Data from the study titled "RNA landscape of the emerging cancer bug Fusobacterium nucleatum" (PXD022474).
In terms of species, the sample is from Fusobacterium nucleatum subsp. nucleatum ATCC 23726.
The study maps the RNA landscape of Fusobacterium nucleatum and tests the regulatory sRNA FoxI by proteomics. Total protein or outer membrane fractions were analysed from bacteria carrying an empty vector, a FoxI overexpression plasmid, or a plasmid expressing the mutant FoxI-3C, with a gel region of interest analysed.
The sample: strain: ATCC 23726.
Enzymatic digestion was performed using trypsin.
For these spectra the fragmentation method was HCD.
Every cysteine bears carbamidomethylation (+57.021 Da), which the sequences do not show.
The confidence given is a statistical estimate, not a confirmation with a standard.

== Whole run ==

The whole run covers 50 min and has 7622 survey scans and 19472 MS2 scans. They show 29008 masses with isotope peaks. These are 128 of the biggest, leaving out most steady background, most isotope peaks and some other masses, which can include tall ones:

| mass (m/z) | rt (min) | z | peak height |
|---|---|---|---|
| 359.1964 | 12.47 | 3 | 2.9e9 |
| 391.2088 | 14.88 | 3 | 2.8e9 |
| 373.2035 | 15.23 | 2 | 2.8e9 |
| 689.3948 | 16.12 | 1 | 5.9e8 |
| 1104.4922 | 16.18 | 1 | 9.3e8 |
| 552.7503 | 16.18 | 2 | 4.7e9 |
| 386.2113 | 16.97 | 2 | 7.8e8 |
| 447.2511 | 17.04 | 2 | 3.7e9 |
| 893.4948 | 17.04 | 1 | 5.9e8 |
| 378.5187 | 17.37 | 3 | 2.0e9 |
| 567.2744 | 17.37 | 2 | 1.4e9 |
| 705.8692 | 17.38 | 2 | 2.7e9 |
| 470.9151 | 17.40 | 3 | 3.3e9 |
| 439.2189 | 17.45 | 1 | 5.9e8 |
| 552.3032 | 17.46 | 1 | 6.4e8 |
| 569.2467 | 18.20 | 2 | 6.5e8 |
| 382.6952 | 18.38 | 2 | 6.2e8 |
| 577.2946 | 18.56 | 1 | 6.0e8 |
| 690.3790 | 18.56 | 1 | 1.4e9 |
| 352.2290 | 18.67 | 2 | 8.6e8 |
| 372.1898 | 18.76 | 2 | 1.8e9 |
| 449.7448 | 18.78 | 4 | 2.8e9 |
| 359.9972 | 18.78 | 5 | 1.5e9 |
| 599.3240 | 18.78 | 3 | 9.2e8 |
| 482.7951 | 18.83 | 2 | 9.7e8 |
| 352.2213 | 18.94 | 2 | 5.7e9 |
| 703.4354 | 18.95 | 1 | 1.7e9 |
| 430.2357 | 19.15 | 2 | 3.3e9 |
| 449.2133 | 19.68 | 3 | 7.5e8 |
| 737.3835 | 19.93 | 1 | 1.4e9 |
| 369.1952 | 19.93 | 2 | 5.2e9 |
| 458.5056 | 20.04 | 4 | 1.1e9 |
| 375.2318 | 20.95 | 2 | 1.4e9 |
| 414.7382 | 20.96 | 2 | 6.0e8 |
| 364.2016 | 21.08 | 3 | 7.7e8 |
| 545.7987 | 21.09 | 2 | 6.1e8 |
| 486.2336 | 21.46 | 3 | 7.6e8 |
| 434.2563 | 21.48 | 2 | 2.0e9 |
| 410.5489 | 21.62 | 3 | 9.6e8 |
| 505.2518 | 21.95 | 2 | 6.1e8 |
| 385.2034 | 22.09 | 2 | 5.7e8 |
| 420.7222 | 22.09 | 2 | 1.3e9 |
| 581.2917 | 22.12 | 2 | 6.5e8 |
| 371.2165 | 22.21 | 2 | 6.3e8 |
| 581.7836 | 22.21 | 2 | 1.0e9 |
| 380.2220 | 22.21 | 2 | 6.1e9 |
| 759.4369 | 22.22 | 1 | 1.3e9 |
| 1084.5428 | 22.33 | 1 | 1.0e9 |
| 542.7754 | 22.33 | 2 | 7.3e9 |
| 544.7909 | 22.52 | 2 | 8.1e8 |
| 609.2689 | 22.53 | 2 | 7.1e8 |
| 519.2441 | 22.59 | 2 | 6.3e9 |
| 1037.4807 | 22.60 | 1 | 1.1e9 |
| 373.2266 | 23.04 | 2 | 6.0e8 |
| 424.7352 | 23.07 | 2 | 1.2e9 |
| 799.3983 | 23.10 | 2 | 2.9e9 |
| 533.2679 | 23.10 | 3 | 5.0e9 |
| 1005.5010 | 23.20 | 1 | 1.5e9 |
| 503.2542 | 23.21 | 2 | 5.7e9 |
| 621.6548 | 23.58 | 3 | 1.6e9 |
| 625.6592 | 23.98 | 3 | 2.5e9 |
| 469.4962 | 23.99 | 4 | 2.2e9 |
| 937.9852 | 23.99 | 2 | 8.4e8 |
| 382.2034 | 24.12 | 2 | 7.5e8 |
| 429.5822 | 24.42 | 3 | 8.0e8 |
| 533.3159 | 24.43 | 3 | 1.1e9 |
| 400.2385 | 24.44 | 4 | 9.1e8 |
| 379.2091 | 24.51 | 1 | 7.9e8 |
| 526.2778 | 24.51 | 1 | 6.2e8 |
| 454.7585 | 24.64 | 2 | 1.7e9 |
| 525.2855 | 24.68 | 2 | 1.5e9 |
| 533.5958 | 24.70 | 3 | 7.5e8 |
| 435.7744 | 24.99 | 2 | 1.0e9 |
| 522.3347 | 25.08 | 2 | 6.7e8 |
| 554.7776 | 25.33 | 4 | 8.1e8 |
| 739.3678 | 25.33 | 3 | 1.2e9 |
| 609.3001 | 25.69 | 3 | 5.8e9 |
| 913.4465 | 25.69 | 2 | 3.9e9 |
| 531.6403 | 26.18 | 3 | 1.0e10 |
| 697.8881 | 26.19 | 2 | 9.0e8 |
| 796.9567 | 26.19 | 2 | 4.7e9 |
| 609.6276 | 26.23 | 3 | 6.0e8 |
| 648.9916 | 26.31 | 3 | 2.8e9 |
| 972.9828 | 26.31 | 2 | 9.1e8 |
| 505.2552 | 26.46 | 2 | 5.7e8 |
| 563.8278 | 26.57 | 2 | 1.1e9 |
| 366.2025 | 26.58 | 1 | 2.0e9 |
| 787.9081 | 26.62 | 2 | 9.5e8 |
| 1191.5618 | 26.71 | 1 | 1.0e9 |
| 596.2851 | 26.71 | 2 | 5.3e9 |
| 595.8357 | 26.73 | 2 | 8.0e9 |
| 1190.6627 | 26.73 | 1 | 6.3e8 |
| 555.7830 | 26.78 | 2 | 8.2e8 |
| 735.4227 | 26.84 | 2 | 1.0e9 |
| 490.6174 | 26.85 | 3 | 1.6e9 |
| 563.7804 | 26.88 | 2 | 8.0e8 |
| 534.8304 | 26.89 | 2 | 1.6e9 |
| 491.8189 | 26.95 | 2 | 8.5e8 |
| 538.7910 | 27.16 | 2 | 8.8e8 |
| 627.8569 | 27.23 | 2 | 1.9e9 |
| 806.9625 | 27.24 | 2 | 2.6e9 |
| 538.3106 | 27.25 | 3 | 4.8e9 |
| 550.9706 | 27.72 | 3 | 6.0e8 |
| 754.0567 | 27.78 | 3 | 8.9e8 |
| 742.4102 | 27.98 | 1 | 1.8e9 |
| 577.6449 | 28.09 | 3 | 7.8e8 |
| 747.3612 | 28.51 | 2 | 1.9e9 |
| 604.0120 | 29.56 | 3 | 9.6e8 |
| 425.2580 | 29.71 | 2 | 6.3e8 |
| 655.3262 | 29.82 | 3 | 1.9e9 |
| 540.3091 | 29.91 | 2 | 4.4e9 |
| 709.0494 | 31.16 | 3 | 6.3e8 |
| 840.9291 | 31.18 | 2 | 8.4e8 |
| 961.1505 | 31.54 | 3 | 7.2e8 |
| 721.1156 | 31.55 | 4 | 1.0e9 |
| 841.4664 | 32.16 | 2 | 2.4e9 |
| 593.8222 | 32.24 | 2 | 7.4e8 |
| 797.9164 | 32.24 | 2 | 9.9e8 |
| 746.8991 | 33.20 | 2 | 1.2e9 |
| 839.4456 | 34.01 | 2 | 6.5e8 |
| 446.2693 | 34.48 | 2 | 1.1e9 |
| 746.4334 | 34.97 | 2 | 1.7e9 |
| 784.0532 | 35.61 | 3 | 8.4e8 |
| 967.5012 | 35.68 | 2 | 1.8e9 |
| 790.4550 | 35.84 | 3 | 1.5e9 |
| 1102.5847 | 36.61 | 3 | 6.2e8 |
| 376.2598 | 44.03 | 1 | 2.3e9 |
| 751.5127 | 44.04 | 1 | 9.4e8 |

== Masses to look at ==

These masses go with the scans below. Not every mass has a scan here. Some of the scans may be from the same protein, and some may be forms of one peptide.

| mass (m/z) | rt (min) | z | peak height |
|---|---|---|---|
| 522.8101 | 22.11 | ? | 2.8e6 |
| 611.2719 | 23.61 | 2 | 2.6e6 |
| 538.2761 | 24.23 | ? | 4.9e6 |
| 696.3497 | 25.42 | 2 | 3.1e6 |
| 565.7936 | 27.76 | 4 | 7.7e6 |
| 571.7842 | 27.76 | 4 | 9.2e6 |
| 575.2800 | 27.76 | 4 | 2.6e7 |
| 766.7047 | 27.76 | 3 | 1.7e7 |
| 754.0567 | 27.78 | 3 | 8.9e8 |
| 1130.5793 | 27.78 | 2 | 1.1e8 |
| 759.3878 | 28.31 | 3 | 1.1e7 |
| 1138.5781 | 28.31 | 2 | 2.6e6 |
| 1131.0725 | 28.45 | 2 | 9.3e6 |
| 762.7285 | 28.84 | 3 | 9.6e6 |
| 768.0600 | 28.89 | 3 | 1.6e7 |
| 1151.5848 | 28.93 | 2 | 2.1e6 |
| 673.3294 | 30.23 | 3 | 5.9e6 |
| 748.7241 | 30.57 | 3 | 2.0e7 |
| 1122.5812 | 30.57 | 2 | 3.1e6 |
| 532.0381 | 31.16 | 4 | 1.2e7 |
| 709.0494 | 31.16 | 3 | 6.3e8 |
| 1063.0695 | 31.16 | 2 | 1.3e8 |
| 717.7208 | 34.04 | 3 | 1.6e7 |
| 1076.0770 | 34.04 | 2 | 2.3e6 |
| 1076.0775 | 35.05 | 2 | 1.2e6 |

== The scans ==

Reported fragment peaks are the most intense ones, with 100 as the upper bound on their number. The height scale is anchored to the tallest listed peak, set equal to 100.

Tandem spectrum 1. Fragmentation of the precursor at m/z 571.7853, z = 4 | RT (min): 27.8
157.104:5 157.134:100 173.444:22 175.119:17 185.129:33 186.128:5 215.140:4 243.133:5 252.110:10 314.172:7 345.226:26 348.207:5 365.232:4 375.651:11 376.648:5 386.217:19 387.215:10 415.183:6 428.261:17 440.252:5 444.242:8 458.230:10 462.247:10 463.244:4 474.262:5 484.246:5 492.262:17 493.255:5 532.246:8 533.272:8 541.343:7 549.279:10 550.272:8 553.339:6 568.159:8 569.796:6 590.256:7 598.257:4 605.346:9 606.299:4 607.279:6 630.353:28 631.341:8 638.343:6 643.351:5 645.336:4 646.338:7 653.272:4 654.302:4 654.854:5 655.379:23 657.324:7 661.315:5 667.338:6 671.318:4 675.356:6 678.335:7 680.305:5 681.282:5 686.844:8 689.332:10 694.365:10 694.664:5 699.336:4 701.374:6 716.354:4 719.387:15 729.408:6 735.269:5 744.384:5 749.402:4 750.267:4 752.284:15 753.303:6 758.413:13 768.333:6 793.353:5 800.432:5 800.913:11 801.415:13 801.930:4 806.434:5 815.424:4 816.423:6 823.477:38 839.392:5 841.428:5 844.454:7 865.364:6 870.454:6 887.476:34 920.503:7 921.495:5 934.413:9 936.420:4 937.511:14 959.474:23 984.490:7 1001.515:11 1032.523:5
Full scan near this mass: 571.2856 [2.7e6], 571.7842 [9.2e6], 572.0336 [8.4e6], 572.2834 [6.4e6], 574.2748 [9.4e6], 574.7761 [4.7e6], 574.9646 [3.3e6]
First choice: AIEANNDLAPLHNPANLM[+15.9949]GIR with an aluminium ion in place of three protons (+23.958 Da) (unlocalised)
Posterior probability: 90%
Ions assigned: 157.134 [a2], 175.119 [y1], 185.129 [b2], 314.172 [b3], 345.226 [y3], 348.207 [PLH internal], 428.261 [y4-64], 444.242 [y8^2], 462.247 [PLHN internal], 492.262 [y4], 569.796 [y10^2], 605.346 [y5], 719.387 [y6], 752.284 [b7], 758.413 [y14-17^2], 823.477 [y8-64], 865.364 [b8], 870.454 [y8-17], 887.476 [y8], 984.490 [y9-17], 1001.515 [y9]

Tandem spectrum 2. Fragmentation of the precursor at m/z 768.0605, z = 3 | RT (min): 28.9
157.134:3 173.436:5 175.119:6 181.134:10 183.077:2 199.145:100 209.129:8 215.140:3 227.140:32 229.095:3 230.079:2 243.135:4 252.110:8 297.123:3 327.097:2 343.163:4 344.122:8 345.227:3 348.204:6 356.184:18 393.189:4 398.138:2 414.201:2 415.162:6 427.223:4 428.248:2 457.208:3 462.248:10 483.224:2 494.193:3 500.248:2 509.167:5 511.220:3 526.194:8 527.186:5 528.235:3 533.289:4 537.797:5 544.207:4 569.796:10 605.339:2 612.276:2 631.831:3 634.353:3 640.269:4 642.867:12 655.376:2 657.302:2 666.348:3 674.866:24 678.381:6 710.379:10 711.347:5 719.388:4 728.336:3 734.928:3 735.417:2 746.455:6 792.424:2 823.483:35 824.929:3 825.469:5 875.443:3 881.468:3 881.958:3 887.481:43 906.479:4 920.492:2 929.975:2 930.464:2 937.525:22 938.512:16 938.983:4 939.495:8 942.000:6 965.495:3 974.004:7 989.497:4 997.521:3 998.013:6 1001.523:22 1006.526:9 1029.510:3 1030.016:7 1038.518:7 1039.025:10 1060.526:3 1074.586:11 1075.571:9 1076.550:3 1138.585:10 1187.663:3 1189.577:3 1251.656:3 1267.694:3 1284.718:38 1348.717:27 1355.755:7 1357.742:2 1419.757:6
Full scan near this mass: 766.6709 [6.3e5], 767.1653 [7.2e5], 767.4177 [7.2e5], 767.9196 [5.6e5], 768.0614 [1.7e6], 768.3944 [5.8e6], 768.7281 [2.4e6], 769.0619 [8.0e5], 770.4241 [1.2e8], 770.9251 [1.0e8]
Compared with scan 1, the neutral mass is about 18.05 Da heavier. Shared peaks include scan 1's y1, y3, y5, y6, y8, y9 and y10^2.
First choice: [+42.0106]-AIEANNDLAPLHNPANLM[+15.9949]GIR
Posterior probability: 85%
Ions assigned: 175.119 [y1], 199.145 [a2], 209.129 [b2-18], 215.140 [IE-28 internal], 227.140 [b2], 229.095 [NN internal], 230.079 [ND internal], 243.135 [IE internal], 252.110 [HN internal], 343.163 [NDL internal], 344.122 [NND internal], 345.227 [y3], 348.204 [PLH internal], 356.184 [b3], 414.201 [NDLA internal], 427.223 [b4], 457.208 [NNDL internal], 462.248 [PLHN internal], 537.797 [y10-64^2], 569.796 [y10^2], 605.339 [y5], 642.867 [y12-64^2], 666.348 [y12-17^2], 674.866 [y12^2], 678.381 [y13-64^2], 710.379 [y13^2], 719.388 [y6], 823.483 [y8-64], 881.468 [y16^2], 887.481 [y8], 929.975 [y17-17^2], 937.525 [y9-64], 942.000 [y18-64^2], 965.495 [y18-17^2], 974.004 [y18^2], 1001.523 [y9], 1006.526 [y19-64^2], 1029.510 [y19-18^2], 1030.016 [y19-17^2], 1038.518 [y19^2], 1039.025 [y19^2 iso1], 1074.586 [y10-64], 1138.585 [y10], 1187.663 [y11-64], 1251.656 [y11], 1284.718 [y12-64], 1348.717 [y12], 1355.755 [y13-64], 1419.757 [y13]

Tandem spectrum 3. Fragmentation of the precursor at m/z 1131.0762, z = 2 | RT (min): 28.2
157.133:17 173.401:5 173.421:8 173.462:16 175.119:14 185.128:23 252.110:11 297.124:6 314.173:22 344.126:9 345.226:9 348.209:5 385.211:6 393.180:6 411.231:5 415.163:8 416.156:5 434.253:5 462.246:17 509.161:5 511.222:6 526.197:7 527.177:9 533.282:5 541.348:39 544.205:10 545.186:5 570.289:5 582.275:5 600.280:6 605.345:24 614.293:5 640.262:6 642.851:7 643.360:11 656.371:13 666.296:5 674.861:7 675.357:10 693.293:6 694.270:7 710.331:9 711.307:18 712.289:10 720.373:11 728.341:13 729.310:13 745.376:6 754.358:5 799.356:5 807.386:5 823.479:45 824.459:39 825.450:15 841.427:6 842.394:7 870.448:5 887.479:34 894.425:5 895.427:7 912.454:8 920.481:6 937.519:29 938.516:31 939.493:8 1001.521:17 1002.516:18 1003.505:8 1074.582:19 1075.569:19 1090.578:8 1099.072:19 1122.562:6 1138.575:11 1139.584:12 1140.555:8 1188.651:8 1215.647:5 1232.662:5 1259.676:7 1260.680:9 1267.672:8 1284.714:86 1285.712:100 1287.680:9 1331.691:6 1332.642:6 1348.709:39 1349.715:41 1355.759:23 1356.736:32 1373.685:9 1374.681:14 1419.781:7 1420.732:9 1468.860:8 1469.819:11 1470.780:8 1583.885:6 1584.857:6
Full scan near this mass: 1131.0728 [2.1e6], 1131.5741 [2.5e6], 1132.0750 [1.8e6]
First choice: AIEANN[+0.9840]DLAPLHNPANLM[+15.9949]GIR
Posterior probability: 50%
Close rivals: AIEAN[+0.9840]NDLAPLHNPANLM[+15.9949]GIR, probability 45%
The site of the modification is ambiguous.
Ions assigned (best match): 157.133 [a2], 175.119 [y1], 185.128 [b2], 314.173 [b3], 345.226 [y3], 385.211 [b4], 462.246 [PLHN internal], 541.348 [y5-64], 600.280 [PANLM[+15.9949]G internal], 605.345 [y5], 674.861 [y12^2], 675.357 [y12^2 iso1], 711.307 [b7-18], 712.289 [b7-17], 729.310 [b7], 823.479 [y8-64], 842.394 [b8], 870.448 [y8-17], 887.479 [y8], 895.427 [b9-18], 937.519 [y9-64], 938.516 [y9-64 iso1], 1001.521 [y9], 1002.516 [y9 iso1], 1074.582 [y10-64], 1099.072 [parent-64^2], 1122.562 [parent-17^2], 1138.575 [y10], 1139.584 [y10 iso1], 1284.714 [y12-64], 1285.712 [y12-64 iso1], 1331.691 [y12-17], 1348.709 [y12], 1349.715 [y12 iso1], 1355.759 [y13-64], 1374.681 [b13], 1419.781 [y13]

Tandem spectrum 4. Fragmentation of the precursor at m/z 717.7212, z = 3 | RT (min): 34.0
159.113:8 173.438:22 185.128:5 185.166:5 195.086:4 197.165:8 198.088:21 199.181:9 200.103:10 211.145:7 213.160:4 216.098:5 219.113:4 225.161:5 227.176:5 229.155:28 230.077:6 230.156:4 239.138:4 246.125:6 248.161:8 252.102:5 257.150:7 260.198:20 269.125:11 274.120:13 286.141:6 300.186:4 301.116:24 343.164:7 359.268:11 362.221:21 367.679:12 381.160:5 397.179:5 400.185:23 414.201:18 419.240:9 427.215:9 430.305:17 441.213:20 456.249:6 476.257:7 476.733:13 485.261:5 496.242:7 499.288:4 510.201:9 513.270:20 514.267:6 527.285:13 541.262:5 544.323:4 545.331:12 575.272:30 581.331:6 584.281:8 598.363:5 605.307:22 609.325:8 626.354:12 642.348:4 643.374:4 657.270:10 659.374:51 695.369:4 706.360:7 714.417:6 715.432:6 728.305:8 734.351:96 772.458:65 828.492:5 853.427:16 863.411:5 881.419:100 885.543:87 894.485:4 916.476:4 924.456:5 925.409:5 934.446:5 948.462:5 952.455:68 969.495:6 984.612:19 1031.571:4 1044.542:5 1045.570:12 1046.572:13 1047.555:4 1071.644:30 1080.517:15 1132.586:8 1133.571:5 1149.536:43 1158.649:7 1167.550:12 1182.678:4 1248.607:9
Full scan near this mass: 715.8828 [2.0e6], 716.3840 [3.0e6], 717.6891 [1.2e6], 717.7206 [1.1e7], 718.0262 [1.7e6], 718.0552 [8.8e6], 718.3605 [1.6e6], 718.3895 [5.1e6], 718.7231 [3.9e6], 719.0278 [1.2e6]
First choice: [+26.0157]-VVHGGEEFAQSVLINDAVLK
Posterior probability: 75%
Ions assigned: 185.166 [VL-28 internal], 197.165 [a2], 198.088 [QS-18 internal], 199.181 [LI-28 internal], 200.103 [AQ internal], 213.160 [VL internal], 216.098 [QS internal], 219.113 [FA internal], 225.161 [b2], 227.176 [LI internal], 230.077 [ND internal], 260.198 [y2], 286.141 [DAV internal], 301.116 [NDA internal], 343.164 [IND internal], 359.268 [y3], 362.221 [b3], 367.679 [b7^2], 400.185 [NDAV internal], 414.201 [INDA internal], 419.240 [b4], 430.305 [y4], 441.213 [b8^2], 456.249 [LIND internal], 476.733 [b9^2], 545.331 [y5], 575.272 [b11-18^2], 584.281 [b11^2], 605.307 [b6], 642.348 [y6-17], 659.374 [y6], 706.360 [a7], 734.351 [b7], 772.458 [y7], 853.427 [a8], 863.411 [b8-18], 881.419 [b8], 885.543 [y8], 924.456 [a9], 934.446 [b9-18], 952.455 [b9], 984.612 [y9], 1071.644 [y10], 1080.517 [b10], 1149.536 [b11-18], 1167.550 [b11], 1182.678 [y11-17], 1248.607 [b12-18]

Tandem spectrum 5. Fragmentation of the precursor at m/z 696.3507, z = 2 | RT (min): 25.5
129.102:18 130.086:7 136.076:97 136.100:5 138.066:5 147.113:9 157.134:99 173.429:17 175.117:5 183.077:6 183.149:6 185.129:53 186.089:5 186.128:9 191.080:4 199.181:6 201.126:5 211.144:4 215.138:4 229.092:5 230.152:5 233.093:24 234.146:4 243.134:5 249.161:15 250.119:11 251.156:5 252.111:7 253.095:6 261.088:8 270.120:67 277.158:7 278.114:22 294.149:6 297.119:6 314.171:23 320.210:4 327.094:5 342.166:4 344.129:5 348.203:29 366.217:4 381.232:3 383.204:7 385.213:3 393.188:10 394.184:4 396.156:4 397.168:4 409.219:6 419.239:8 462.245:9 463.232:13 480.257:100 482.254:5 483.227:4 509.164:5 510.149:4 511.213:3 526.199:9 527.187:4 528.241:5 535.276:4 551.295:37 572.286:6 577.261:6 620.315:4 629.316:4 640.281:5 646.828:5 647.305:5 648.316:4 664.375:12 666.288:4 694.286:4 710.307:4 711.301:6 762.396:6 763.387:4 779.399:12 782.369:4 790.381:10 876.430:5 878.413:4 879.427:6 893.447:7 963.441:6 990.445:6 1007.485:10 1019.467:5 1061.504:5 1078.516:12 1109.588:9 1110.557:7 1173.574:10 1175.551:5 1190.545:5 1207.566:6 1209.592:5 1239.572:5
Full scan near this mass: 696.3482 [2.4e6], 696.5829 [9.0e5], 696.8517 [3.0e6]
First choice: AIEANNDLAPLHN
Posterior probability: 99%
Ions assigned: 157.134 [a2], 183.149 [PL-28 internal], 185.129 [b2], 186.089 [AN internal], 211.144 [PL internal], 215.138 [IE-28 internal], 229.092 [NN internal], 243.134 [IE internal], 252.111 [y2-18], 253.095 [y2-17], 270.120 [y2], 314.171 [b3], 348.203 [PLH internal], 383.204 [y3], 385.213 [b4], 419.239 [APLH internal], 462.245 [y4-18], 463.232 [y4-17], 480.257 [y4], 551.295 [y5], 664.375 [y6], 710.307 [b7-18], 711.301 [b7-17], 779.399 [y7], 876.430 [y8-17], 893.447 [y8], 1007.485 [y9], 1061.504 [y10-17], 1078.516 [y10], 1190.545 [y11-17], 1207.566 [y11]

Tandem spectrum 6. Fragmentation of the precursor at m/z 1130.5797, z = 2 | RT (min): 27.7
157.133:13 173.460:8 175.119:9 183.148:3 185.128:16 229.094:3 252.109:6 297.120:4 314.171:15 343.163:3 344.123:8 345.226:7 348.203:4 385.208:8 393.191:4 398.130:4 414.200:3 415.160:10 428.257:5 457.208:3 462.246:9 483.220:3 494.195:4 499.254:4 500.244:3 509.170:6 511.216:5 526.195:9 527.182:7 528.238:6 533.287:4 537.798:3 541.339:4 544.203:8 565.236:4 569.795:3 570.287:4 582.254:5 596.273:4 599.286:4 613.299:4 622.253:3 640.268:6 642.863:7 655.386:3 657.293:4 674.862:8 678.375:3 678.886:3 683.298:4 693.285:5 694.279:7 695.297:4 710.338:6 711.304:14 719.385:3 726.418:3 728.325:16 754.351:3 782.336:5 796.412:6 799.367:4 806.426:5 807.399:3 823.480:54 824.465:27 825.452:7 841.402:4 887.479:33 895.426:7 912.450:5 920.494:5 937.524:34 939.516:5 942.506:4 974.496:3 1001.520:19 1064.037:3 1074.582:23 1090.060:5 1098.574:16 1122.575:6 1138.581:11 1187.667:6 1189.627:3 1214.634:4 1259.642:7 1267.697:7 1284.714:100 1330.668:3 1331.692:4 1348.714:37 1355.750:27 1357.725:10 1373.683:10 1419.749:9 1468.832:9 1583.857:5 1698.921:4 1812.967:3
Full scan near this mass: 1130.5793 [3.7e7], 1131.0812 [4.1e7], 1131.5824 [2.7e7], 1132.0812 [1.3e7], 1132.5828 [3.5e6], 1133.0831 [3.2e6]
Against scan 1, this peptide measures about 23.97 Da lighter. Shared peaks include scan 1's b2, b3, y1, y3, y6, y8, y9 and y10^2. Moved by the same mass: scan 1's b7 to 728.325, b8 to 841.402.
First choice: AIEANNDLAPLHNPANLM[+15.9949]GIR
Posterior probability: 99%
Ions assigned: 157.133 [a2], 175.119 [y1], 185.128 [b2], 314.171 [b3], 343.163 [NDL internal], 344.123 [NND internal], 345.226 [y3], 348.203 [PLH internal], 385.208 [b4], 414.200 [NDLA internal], 415.160 [ANND internal], 457.208 [NNDL internal], 462.246 [PLHN internal], 499.254 [b5], 537.798 [y10-64^2], 569.795 [y10^2], 596.273 [b6-17], 613.299 [b6], 642.863 [y12-64^2], 655.386 [y6-64], 674.862 [y12^2], 711.304 [b7-17], 719.385 [y6], 728.325 [b7], 823.480 [y8-64], 841.402 [b8], 887.479 [y8], 895.426 [b9-17], 912.450 [b9], 937.524 [y9-64], 1001.520 [y9], 1074.582 [y10-64], 1098.574 [parent-64^2], 1122.575 [b11], 1138.581 [y10], 1187.667 [y11-64], 1259.642 [b12], 1284.714 [y12-64], 1331.692 [y12-17], 1348.714 [y12], 1355.750 [y13-64], 1373.683 [b13], 1419.749 [y13], 1468.832 [y14-64], 1583.857 [y15-64]

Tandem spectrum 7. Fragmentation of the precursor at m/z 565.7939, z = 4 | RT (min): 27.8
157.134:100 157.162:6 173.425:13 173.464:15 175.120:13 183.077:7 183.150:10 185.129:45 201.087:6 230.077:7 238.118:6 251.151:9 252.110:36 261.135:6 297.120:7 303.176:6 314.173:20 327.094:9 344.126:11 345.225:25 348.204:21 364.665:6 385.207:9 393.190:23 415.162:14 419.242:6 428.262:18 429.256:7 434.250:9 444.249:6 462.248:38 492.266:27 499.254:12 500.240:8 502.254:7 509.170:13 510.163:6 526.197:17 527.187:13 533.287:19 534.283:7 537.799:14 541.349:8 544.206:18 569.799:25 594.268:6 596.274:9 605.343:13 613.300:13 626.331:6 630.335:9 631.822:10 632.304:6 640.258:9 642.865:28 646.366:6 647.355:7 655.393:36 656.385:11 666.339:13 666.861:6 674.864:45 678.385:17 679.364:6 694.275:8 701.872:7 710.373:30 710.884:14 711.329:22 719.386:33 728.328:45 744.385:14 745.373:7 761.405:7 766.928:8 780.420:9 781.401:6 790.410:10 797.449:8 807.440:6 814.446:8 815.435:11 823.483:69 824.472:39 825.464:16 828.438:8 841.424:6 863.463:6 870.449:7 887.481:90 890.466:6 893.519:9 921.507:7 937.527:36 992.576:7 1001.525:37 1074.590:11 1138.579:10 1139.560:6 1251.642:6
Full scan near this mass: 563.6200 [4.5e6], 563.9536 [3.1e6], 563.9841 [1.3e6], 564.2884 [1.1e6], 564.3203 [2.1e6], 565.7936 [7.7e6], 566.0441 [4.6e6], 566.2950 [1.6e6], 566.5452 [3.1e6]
The same neutral mass as scan 6, in a different charge state and at about the same time. Recurring here: scan 6's y1, y3, y6, y8, y9, y10, y10^2 and y12^2.
First choice: AIEANNDLAPLHNPANLM[+15.9949]GIR
Posterior probability: 99%
Ions assigned: 157.134 [a2], 175.120 [y1], 183.077 [EA-18 internal], 185.129 [b2], 201.087 [EA internal], 230.077 [ND internal], 238.118 [y4-17^2], 251.151 [LH internal], 252.110 [HN internal], 303.176 [y5^2], 314.173 [b3], 345.225 [y3], 348.204 [PLH internal], 385.207 [b4], 415.162 [ANND internal], 419.242 [APLH internal], 428.262 [y4-64], 444.249 [y8^2], 462.248 [PLHN internal], 492.266 [y4], 499.254 [b5], 537.799 [y10-64^2], 541.349 [y5-64], 569.799 [y10^2], 596.274 [b6-17], 605.343 [y5], 613.300 [b6], 626.331 [y11^2], 630.335 [b12^2], 642.865 [y12-64^2], 655.393 [y6-64], 666.339 [y12-17^2], 674.864 [y12^2], 678.385 [y13-64^2], 701.872 [y13-17^2], 710.373 [y13^2], 719.386 [y6], 728.328 [b7], 766.928 [y14^2], 790.410 [y7], 815.435 [y15-18^2], 823.483 [y8-64], 870.449 [y8-17], 887.481 [y8], 937.527 [y9-64], 1001.525 [y9], 1074.590 [y10-64], 1138.579 [y10], 1251.642 [y11]

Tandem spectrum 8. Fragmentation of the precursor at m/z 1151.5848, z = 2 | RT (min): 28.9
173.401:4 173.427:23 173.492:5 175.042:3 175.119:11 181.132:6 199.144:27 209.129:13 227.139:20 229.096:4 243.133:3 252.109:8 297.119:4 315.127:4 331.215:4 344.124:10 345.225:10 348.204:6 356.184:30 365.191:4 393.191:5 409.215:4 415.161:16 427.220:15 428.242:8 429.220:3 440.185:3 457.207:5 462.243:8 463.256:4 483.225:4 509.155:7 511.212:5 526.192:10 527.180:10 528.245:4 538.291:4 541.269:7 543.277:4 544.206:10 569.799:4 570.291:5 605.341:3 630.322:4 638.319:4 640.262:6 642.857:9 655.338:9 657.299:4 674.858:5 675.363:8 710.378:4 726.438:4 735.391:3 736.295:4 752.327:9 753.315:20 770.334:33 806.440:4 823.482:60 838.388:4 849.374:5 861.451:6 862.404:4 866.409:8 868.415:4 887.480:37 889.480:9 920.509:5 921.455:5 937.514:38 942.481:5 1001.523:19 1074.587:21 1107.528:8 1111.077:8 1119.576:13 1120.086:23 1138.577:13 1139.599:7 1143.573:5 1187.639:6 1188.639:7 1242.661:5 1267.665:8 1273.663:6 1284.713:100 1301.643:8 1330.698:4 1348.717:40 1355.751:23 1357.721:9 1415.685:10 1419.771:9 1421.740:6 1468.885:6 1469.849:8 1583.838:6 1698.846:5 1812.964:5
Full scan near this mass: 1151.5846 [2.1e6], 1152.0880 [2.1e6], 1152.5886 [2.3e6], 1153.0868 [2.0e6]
The same neutral mass as scan 2, in a different charge state and at about the same time. Shared peaks include scan 2's y8, y9, y10, y10^2, y12, y12^2, y13 and y13^2.
First choice: [+42.0106]-AIEANNDLAPLHNPANLM[+15.9949]GIR
Posterior probability: 90%
Ions assigned: 175.119 [y1], 199.144 [a2], 209.129 [b2-18], 227.139 [b2], 344.124 [NND internal], 345.225 [y3], 348.204 [PLH internal], 356.184 [b3], 365.191 [LHN internal], 409.215 [b4-18], 415.161 [ANND internal], 427.220 [b4], 457.207 [NNDL internal], 541.269 [b5], 569.799 [y10^2], 605.341 [y5], 674.858 [y12^2], 675.363 [y12^2 iso1], 710.378 [y13^2], 752.327 [b7-18], 753.315 [b7-17], 770.334 [b7], 823.482 [y8-64], 887.480 [y8], 1001.523 [y9], 1074.587 [y10-64], 1138.577 [y10], 1273.663 [a12], 1284.713 [y12-64], 1301.643 [b12], 1348.717 [y12], 1355.751 [y13-64], 1415.685 [b13], 1419.771 [y13]

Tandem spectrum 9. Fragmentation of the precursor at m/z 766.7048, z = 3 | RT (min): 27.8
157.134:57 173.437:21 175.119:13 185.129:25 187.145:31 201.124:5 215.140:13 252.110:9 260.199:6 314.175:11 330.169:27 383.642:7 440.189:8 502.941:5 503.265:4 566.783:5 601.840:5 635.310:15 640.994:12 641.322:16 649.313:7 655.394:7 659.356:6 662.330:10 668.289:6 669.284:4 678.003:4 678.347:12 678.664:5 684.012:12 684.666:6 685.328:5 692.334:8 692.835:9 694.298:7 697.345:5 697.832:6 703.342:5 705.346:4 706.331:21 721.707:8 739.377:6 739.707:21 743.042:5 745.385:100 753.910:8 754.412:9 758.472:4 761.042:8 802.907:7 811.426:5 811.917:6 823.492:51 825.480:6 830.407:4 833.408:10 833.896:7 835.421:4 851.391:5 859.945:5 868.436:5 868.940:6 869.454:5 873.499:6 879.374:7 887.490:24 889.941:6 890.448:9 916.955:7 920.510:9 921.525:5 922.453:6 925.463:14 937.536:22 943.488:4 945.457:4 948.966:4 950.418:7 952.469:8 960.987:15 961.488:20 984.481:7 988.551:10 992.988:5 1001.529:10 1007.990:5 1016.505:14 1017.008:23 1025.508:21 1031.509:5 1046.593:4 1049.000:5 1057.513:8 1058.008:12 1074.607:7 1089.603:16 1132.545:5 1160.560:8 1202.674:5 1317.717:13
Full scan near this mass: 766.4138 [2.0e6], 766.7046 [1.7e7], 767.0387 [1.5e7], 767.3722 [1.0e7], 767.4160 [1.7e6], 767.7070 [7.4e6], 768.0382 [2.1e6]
First choice: AIEANNDLAPLHNPANLM[+15.9949]GIR + a potassium ion in place of a proton (+37.956 Da) (site open)
Posterior probability: 40%
Ions assigned: 157.134 [a2], 175.119 [y1], 185.129 [b2], 314.175 [b3], 649.313 [b12^2], 655.394 [y6-64], 662.330 [y18^3], 705.346 [y19^3], 706.331 [b13^2], 743.042 [y20^3], 745.385 [parent-64^3], 761.042 [parent-17^3], 823.492 [y8-64], 879.374 [b8], 887.490 [y8], 937.536 [y9-64], 948.966 [y17-17^2], 950.418 [b9], 960.987 [y18-64^2], 961.488 [y18-64^2 iso1], 984.481 [y18-17^2], 992.988 [y18^2], 1001.529 [y9], 1025.508 [y19-64^2], 1049.000 [y19-17^2], 1057.513 [y19^2], 1058.008 [y19^2 iso1], 1160.560 [b11]

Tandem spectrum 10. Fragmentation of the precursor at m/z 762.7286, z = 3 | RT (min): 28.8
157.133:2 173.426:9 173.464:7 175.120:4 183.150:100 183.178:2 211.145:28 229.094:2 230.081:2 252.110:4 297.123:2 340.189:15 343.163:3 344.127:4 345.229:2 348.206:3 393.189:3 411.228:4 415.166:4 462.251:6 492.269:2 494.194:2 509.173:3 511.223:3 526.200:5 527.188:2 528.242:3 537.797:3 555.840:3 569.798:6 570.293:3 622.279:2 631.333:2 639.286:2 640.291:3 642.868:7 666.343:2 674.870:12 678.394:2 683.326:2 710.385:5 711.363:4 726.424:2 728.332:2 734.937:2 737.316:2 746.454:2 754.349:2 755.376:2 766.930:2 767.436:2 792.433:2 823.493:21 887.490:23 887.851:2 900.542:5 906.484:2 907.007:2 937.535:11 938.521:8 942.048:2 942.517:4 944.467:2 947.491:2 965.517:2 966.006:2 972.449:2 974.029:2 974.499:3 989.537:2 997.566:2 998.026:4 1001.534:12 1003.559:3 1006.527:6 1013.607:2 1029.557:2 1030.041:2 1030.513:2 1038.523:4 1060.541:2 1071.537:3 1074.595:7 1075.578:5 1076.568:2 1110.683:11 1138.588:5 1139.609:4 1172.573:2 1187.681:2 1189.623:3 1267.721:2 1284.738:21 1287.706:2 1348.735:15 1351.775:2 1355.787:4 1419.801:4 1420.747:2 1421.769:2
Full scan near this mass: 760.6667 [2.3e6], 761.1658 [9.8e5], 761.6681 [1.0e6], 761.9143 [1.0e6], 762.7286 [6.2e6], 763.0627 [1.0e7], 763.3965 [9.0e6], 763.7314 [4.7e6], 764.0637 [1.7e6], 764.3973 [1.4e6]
Relative to scan 7, this peptide measures about 26.02 Da heavier. The peaks in common include scan 7's y4, y8, y9, y10, y10^2, y12^2, y13^2 and y14^2. Moved by the same mass: scan 7's b2 to 211.145, b3 to 340.189, b4 to 411.228, b7 to 754.349.
First choice: [+26.0157]-AIEANNDLAPLHNPANLM[+15.9949]GIR
Posterior probability: 85%
Ions assigned: 175.120 [y1], 183.150 [a2], 211.145 [b2], 229.094 [NN internal], 230.081 [ND internal], 252.110 [HN internal], 340.189 [b3], 343.163 [NDL internal], 344.127 [NND internal], 345.229 [y3], 348.206 [PLH internal], 411.228 [b4], 462.251 [PLHN internal], 492.269 [y4], 537.797 [y10-64^2], 569.798 [y10^2], 622.279 [b6-17], 642.868 [y12-64^2], 666.343 [y12-17^2], 674.870 [y12^2], 710.385 [y13^2], 737.316 [b7-17], 754.349 [b7], 766.930 [y14^2], 767.436 [y14^2 iso1], 823.493 [y8-64], 887.490 [y8], 937.535 [y9-64], 1001.534 [y9], 1006.527 [y19-64^2], 1038.523 [y19^2], 1074.595 [y10-64], 1138.588 [y10], 1187.681 [y11-64], 1284.738 [y12-64], 1348.735 [y12]

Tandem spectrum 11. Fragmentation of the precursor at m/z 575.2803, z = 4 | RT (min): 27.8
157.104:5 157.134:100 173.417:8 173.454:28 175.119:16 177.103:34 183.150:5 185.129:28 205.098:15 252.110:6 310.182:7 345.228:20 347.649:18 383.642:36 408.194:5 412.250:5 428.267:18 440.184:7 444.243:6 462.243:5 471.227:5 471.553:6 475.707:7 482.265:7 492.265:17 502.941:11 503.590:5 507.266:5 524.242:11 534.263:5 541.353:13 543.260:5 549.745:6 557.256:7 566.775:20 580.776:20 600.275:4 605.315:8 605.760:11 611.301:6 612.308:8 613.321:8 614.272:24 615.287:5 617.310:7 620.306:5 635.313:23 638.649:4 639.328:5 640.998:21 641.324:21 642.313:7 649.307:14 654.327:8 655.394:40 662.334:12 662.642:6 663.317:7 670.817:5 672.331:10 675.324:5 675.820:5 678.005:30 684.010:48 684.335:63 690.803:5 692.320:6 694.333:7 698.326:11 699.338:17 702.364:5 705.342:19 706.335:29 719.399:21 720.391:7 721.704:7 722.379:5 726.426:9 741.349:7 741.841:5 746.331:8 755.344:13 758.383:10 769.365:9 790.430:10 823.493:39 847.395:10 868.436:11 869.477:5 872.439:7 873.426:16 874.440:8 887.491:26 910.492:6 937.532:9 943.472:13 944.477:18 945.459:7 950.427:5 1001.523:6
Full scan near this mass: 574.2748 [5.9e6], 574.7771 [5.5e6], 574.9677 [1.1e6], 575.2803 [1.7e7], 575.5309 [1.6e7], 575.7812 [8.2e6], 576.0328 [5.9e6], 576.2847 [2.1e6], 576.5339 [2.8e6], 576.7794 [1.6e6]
Relative to scan 7, the neutral mass is about 37.95 Da heavier. Recurring here: that scan's b2, y1, y3, y4, y6, y8, y8^2 and y9. Moved by the same mass, divided by the ion's charge: scan 7's b12^2 to 649.307.
First choice: AIEANNDLAPLHNPANLM[+15.9949]GIR + a calcium ion in place of two protons (+37.947 Da) (site open)
Posterior probability: 90%
Ions assigned: 157.134 [a2], 175.119 [y1], 185.129 [b2], 345.228 [y3], 412.250 [y8-64^2], 428.267 [y4-64], 444.243 [y8^2], 492.265 [y4], 541.353 [y5-64], 543.260 [PANLM[+15.9949] internal], 638.649 [y17^3], 649.307 [b12^2], 655.394 [y6-64], 662.334 [y18^3], 702.364 [y6-17], 705.342 [y19^3], 706.335 [b13^2], 719.399 [y6], 746.331 [b14-17^2], 790.430 [y7], 847.395 [b16^2], 887.491 [y8], 937.532 [y9-64], 1001.523 [y9]

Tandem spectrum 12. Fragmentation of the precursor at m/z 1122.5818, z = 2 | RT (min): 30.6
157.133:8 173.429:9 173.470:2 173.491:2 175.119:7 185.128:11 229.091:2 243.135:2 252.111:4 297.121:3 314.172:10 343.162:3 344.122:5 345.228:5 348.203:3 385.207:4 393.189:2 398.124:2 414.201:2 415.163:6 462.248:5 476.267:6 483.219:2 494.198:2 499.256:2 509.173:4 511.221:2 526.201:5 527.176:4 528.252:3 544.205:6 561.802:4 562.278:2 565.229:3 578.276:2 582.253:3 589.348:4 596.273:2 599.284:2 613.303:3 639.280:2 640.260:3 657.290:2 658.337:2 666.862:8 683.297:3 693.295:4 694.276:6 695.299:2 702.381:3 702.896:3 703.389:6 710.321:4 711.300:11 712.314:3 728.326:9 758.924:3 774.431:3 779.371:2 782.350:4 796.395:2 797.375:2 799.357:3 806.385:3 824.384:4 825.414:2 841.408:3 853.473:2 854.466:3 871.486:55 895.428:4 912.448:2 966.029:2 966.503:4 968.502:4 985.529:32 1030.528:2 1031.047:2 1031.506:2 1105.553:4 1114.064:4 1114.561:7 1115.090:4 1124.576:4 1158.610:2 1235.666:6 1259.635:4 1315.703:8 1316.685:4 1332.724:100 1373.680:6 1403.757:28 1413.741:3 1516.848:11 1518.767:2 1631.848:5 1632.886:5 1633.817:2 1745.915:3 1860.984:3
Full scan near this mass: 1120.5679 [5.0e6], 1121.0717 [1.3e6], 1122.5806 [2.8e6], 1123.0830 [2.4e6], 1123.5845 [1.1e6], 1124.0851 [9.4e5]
Against scan 6, this peptide measures about 16.00 Da lighter. Shared peaks include scan 6's b6, b7, b8, b9, b12, b13, y1 and y3. Moved by the same mass, divided by the ion's charge: scan 6's y6 to 703.389, y8 to 871.486, y9 to 985.529, y10^2 to 561.802, y12 to 1332.724.
First choice: AIEANNDLAPLHNPANLMGIR
Posterior probability: 99%
Ions assigned: 157.133 [a2], 175.119 [y1], 185.128 [b2], 243.135 [IE internal], 252.111 [HN internal], 314.172 [b3], 343.162 [NDL internal], 344.122 [NND internal], 345.228 [y3], 348.203 [PLH internal], 385.207 [b4], 414.201 [NDLA internal], 462.248 [PLHN internal], 476.267 [y4], 499.256 [b5], 561.802 [y10^2], 589.348 [y5], 596.273 [b6-17], 613.303 [b6], 666.862 [y12^2], 702.381 [y13^2], 703.389 [y6], 710.321 [b7-18], 711.300 [b7-17], 728.326 [b7], 758.924 [y14^2], 774.431 [y7], 824.384 [b8-17], 841.408 [b8], 854.466 [y8-17], 871.486 [y8], 895.428 [b9-17], 912.448 [b9], 968.502 [y9-17], 985.529 [y9], 1030.528 [y19^2], 1105.553 [b11-17], 1114.064 [parent-17^2], 1114.561 [parent-17^2 iso1], 1235.666 [y11], 1259.635 [b12], 1315.703 [y12-17], 1332.724 [y12], 1373.680 [b13], 1403.757 [y13], 1516.848 [y14], 1631.848 [y15], 1745.915 [y16]

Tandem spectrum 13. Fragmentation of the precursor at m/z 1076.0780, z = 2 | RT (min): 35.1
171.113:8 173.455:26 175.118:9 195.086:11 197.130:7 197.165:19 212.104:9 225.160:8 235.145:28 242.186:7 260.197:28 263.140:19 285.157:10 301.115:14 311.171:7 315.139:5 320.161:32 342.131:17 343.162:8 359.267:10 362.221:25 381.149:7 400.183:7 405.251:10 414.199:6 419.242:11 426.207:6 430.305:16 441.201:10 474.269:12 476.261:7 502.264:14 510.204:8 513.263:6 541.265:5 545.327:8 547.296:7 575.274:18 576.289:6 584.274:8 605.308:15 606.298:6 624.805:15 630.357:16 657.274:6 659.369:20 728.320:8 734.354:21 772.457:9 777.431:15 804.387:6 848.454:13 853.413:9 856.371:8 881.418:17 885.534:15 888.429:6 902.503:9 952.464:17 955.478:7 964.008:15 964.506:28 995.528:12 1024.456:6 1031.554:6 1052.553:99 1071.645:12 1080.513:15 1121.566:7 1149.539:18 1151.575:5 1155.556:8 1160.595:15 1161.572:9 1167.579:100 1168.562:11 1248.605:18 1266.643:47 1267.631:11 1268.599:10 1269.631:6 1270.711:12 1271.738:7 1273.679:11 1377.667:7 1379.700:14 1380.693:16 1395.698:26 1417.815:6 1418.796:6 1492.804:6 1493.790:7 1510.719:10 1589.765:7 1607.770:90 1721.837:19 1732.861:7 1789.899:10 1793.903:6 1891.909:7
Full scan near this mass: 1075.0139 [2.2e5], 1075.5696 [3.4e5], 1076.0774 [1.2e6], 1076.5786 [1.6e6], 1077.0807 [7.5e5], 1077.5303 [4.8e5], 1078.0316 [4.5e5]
First choice: [+26.0157]-VVHGGEEFAQSVLINDAVLK
Posterior probability: 70%
Ions assigned: 197.165 [a2], 225.160 [b2], 242.186 [y2-18], 260.197 [y2], 301.115 [NDA internal], 343.162 [IND internal], 359.267 [y3], 362.221 [b3], 400.183 [NDAV internal], 414.199 [INDA internal], 419.242 [b4], 430.305 [y4], 476.261 [b5], 545.327 [y5], 575.274 [b11-18^2], 584.274 [b11^2], 605.308 [b6], 624.805 [b12-18^2], 659.369 [y6], 734.354 [b7], 772.457 [y7], 881.418 [b8], 885.534 [y8], 888.429 [b17-17^2], 952.464 [b9], 955.478 [y18-17^2], 964.008 [y18^2], 964.506 [y18^2 iso1], 1071.645 [y10], 1080.513 [b10], 1149.539 [b11-18], 1248.605 [b12-18], 1379.700 [b13], 1380.693 [b13 iso1], 1417.815 [y13], 1492.804 [b14], 1721.837 [b16]

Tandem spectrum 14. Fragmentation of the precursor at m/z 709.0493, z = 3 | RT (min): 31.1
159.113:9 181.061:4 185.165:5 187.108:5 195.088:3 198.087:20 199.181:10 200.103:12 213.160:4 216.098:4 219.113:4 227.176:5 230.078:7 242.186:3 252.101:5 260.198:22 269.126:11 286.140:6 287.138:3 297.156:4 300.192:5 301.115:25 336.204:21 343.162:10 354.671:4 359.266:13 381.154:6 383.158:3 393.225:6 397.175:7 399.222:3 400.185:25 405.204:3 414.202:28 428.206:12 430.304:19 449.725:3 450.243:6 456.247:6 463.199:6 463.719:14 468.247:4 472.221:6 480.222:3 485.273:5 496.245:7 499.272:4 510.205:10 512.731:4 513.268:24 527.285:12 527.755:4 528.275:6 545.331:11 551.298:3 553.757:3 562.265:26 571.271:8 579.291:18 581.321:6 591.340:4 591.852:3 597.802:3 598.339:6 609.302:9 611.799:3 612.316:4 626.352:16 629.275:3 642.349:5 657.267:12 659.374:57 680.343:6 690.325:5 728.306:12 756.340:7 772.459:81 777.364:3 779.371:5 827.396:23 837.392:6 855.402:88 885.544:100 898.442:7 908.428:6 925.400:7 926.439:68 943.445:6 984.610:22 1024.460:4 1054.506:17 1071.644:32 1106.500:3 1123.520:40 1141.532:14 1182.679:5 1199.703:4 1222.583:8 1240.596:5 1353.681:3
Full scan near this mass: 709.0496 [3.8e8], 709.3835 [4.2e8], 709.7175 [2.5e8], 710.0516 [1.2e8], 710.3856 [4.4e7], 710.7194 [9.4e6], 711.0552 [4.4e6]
First choice: VVHGGEEFAQSVLINDAVLK
Posterior probability: 99%
Ions assigned: 159.113 [SV-28 internal], 185.165 [VL-28 internal], 187.108 [SV internal], 195.088 [HG internal], 198.087 [QS-18 internal], 199.181 [LI-28 internal], 200.103 [AQ internal], 213.160 [VL internal], 216.098 [QS internal], 219.113 [FA internal], 227.176 [LI internal], 230.078 [ND internal], 242.186 [y2-18], 260.198 [y2], 269.126 [AQS-18 internal], 286.140 [DAV internal], 287.138 [AQS internal], 300.192 [SVL internal], 301.115 [NDA internal], 336.204 [b3], 343.162 [IND internal], 354.671 [b7^2], 359.266 [y3], 381.154 [HGGE internal], 393.225 [b4], 399.222 [DAVL internal], 400.185 [NDAV internal], 414.202 [INDA internal], 428.206 [b8^2], 430.304 [y4], 450.243 [b5], 456.247 [LIND internal], 463.719 [b9^2], 527.755 [b10^2], 545.331 [y5], 551.298 [a6], 562.265 [b11-18^2], 571.271 [b11^2], 579.291 [b6], 611.799 [b12-18^2], 642.349 [y6-17], 659.374 [y6], 690.325 [b7-18], 772.459 [y7], 837.392 [b8-18], 855.402 [b8], 885.544 [y8], 898.442 [a9], 908.428 [b9-18], 926.439 [b9], 984.610 [y9], 1054.506 [b10], 1071.644 [y10], 1123.520 [b11-18], 1141.532 [b11], 1182.679 [y11-17], 1199.703 [y11], 1222.583 [b12-18], 1240.596 [b12], 1353.681 [b13]

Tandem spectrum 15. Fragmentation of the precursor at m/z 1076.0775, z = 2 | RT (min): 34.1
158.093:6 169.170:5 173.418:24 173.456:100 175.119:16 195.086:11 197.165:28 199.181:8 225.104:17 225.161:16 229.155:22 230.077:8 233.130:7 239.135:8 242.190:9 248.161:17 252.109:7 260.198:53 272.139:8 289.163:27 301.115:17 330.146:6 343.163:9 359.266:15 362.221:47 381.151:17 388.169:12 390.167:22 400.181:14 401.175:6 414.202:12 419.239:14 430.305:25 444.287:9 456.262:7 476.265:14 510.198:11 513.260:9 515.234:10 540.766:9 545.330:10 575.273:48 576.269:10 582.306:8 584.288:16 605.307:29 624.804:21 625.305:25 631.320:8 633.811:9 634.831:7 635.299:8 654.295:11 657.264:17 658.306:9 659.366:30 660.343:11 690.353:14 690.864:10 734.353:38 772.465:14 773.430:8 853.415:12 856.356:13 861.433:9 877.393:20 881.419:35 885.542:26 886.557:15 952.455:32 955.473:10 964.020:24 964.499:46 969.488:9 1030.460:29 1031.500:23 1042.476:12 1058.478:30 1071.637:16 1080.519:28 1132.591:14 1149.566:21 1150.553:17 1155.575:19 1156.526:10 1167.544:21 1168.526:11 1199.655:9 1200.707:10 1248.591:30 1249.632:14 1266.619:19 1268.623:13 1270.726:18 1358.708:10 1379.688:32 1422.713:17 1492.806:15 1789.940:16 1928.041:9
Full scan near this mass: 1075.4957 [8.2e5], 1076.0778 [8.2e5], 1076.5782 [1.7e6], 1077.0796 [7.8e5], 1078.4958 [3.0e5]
Against scan 14, the neutral mass is about 26.01 Da heavier. Shared peaks include that scan's y2, y3, y4, y5, y6, y7, y8 and y10. Shifted by that mass: that scan's b3 to 362.221, b4 to 419.239, b5 to 476.265, b6 to 605.307, b8 to 881.419.
First choice: [+26.0157]-VVHGGEEFAQSVLINDAVLK
Posterior probability: 80%
Ions assigned: 197.165 [a2], 225.161 [b2], 230.077 [ND internal], 242.190 [y2-18], 252.109 [HGG internal], 260.198 [y2], 301.115 [NDA internal], 343.163 [IND internal], 359.266 [y3], 362.221 [b3], 381.151 [HGGE internal], 400.181 [NDAV internal], 414.202 [INDA internal], 419.239 [b4], 430.305 [y4], 476.265 [b5], 540.766 [b10^2], 545.330 [y5], 575.273 [b11-18^2], 605.307 [b6], 624.804 [b12-18^2], 625.305 [b12-17^2], 633.811 [b12^2], 659.366 [y6], 690.353 [b13^2], 734.353 [b7], 772.465 [y7], 861.433 [b16^2], 881.419 [b8], 885.542 [y8], 952.455 [b9], 955.473 [y18-17^2], 1071.637 [y10], 1080.519 [b10], 1167.544 [b11], 1248.591 [b12-18], 1266.619 [b12], 1270.726 [y12], 1379.688 [b13], 1492.806 [b14], 1789.940 [y17]

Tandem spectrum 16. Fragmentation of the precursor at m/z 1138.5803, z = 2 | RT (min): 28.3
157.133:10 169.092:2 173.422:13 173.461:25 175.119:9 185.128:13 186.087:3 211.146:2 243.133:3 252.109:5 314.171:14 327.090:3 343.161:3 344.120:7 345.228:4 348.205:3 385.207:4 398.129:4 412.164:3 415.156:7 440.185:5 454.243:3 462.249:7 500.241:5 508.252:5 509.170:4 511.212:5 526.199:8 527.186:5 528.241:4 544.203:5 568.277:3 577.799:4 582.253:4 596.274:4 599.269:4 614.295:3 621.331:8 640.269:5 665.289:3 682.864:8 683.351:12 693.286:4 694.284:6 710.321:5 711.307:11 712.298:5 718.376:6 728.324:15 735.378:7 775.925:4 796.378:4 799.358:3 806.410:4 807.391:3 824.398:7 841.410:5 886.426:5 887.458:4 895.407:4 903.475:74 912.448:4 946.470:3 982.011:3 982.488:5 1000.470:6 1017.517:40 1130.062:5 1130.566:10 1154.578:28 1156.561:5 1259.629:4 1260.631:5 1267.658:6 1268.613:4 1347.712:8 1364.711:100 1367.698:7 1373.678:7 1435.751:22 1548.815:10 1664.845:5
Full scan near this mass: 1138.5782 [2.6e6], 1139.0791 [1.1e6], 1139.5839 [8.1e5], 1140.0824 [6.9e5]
Relative to scan 12, the neutral mass is about 32.00 Da heavier. Recurring here: scan 12's b4, b7, b8, b9, b12, b13, y1 and y3. Moved by the same mass: scan 12's y4 to 508.252, y5 to 621.331, y6 to 735.378, y7 to 806.410, y8 to 903.475.
First choice: AIEANNDLAPLHNPANLM[+31.9898]GIR
Posterior probability: 90%
Ions assigned: 157.133 [a2], 175.119 [y1], 185.128 [b2], 186.087 [AN internal], 243.133 [IE internal], 252.109 [HN internal], 314.171 [b3], 343.161 [NDL internal], 344.120 [NND internal], 345.228 [y3], 348.205 [PLH internal], 385.207 [b4], 415.156 [ANND internal], 462.249 [PLHN internal], 508.252 [y4], 577.799 [y10^2], 596.274 [b6-17], 621.331 [y5], 682.864 [y12^2], 710.321 [b7-18], 711.307 [b7-17], 718.376 [y13^2], 728.324 [b7], 735.378 [y6], 806.410 [y7], 841.410 [b8], 895.407 [b9-17], 903.475 [y8], 912.448 [b9], 946.470 [y17^2], 982.011 [y18^2], 1000.470 [y9-17], 1017.517 [y9], 1130.062 [parent-17^2], 1130.566 [parent-17^2 iso1], 1154.578 [y10], 1259.629 [b12], 1260.631 [b12 iso1], 1267.658 [y11], 1364.711 [y12], 1373.678 [b13], 1435.751 [y13], 1548.815 [y14]

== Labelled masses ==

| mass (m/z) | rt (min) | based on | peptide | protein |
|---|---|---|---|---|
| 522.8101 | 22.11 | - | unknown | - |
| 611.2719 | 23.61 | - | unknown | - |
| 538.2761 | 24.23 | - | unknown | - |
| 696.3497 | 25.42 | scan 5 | AIEANNDLAPLHN | ackA |
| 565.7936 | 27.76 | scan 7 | AIEANNDLAPLHNPANLM[+15.9949]GIR | ackA |
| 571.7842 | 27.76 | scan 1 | AIEANNDLAPLHNPANLM[+15.9949]GIR, carrying an aluminium ion in place of three protons (+23.958 Da) at an undetermined site | ackA |
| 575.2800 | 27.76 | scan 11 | AIEANNDLAPLHNPANLM[+15.9949]GIR, carrying a calcium ion in place of two protons (+37.947 Da) at an undetermined site | ackA |
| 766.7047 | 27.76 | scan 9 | AIEANNDLAPLHNPANLM[+15.9949]GIR with a potassium ion in place of a proton (+37.956 Da); the site is not settled (only a guess) | ackA, if the peptide is right |
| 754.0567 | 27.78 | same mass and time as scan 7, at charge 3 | AIEANNDLAPLHNPANLM[+15.9949]GIR | ackA |
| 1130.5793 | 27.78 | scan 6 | AIEANNDLAPLHNPANLM[+15.9949]GIR | ackA |
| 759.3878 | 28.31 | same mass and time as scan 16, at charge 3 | AIEANNDLAPLHNPANLM[+31.9898]GIR | ackA |
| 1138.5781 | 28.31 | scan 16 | AIEANNDLAPLHNPANLM[+31.9898]GIR | ackA |
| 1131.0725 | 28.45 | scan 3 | AIEANN[+0.9840]DLAPLHNPANLM[+15.9949]GIR (site uncertain) | ackA |
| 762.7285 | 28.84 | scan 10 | [+26.0157]-AIEANNDLAPLHNPANLM[+15.9949]GIR | ackA |
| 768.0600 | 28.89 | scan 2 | [+42.0106]-AIEANNDLAPLHNPANLM[+15.9949]GIR | ackA |
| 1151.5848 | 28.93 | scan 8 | [+42.0106]-AIEANNDLAPLHNPANLM[+15.9949]GIR | ackA |
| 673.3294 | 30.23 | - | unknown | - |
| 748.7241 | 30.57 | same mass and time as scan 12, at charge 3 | AIEANNDLAPLHNPANLMGIR | ackA |
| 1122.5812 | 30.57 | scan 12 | AIEANNDLAPLHNPANLMGIR | ackA |
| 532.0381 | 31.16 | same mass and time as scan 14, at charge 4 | VVHGGEEFAQSVLINDAVLK | ackA |
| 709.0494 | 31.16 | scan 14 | VVHGGEEFAQSVLINDAVLK | ackA |
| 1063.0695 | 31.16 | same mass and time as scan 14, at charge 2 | VVHGGEEFAQSVLINDAVLK | ackA |
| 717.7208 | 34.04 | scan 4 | [+26.0157]-VVHGGEEFAQSVLINDAVLK (uncertain) | ackA, if the peptide is right |
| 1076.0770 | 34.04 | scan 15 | [+26.0157]-VVHGGEEFAQSVLINDAVLK (uncertain) | ackA, if the peptide is right |
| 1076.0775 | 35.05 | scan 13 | [+26.0157]-VVHGGEEFAQSVLINDAVLK (uncertain) | ackA, if the peptide is right |

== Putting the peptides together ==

- Scans 1, 2, 3, 5, 6, 7, 8, 10, 11, 12, 14 and 16: 3 peptides of Acetate kinase (ackA, Q8RED7). These scans cover residues 93-133 of its 398 residues. Scans 4, 9, 13 and 15 may belong here too.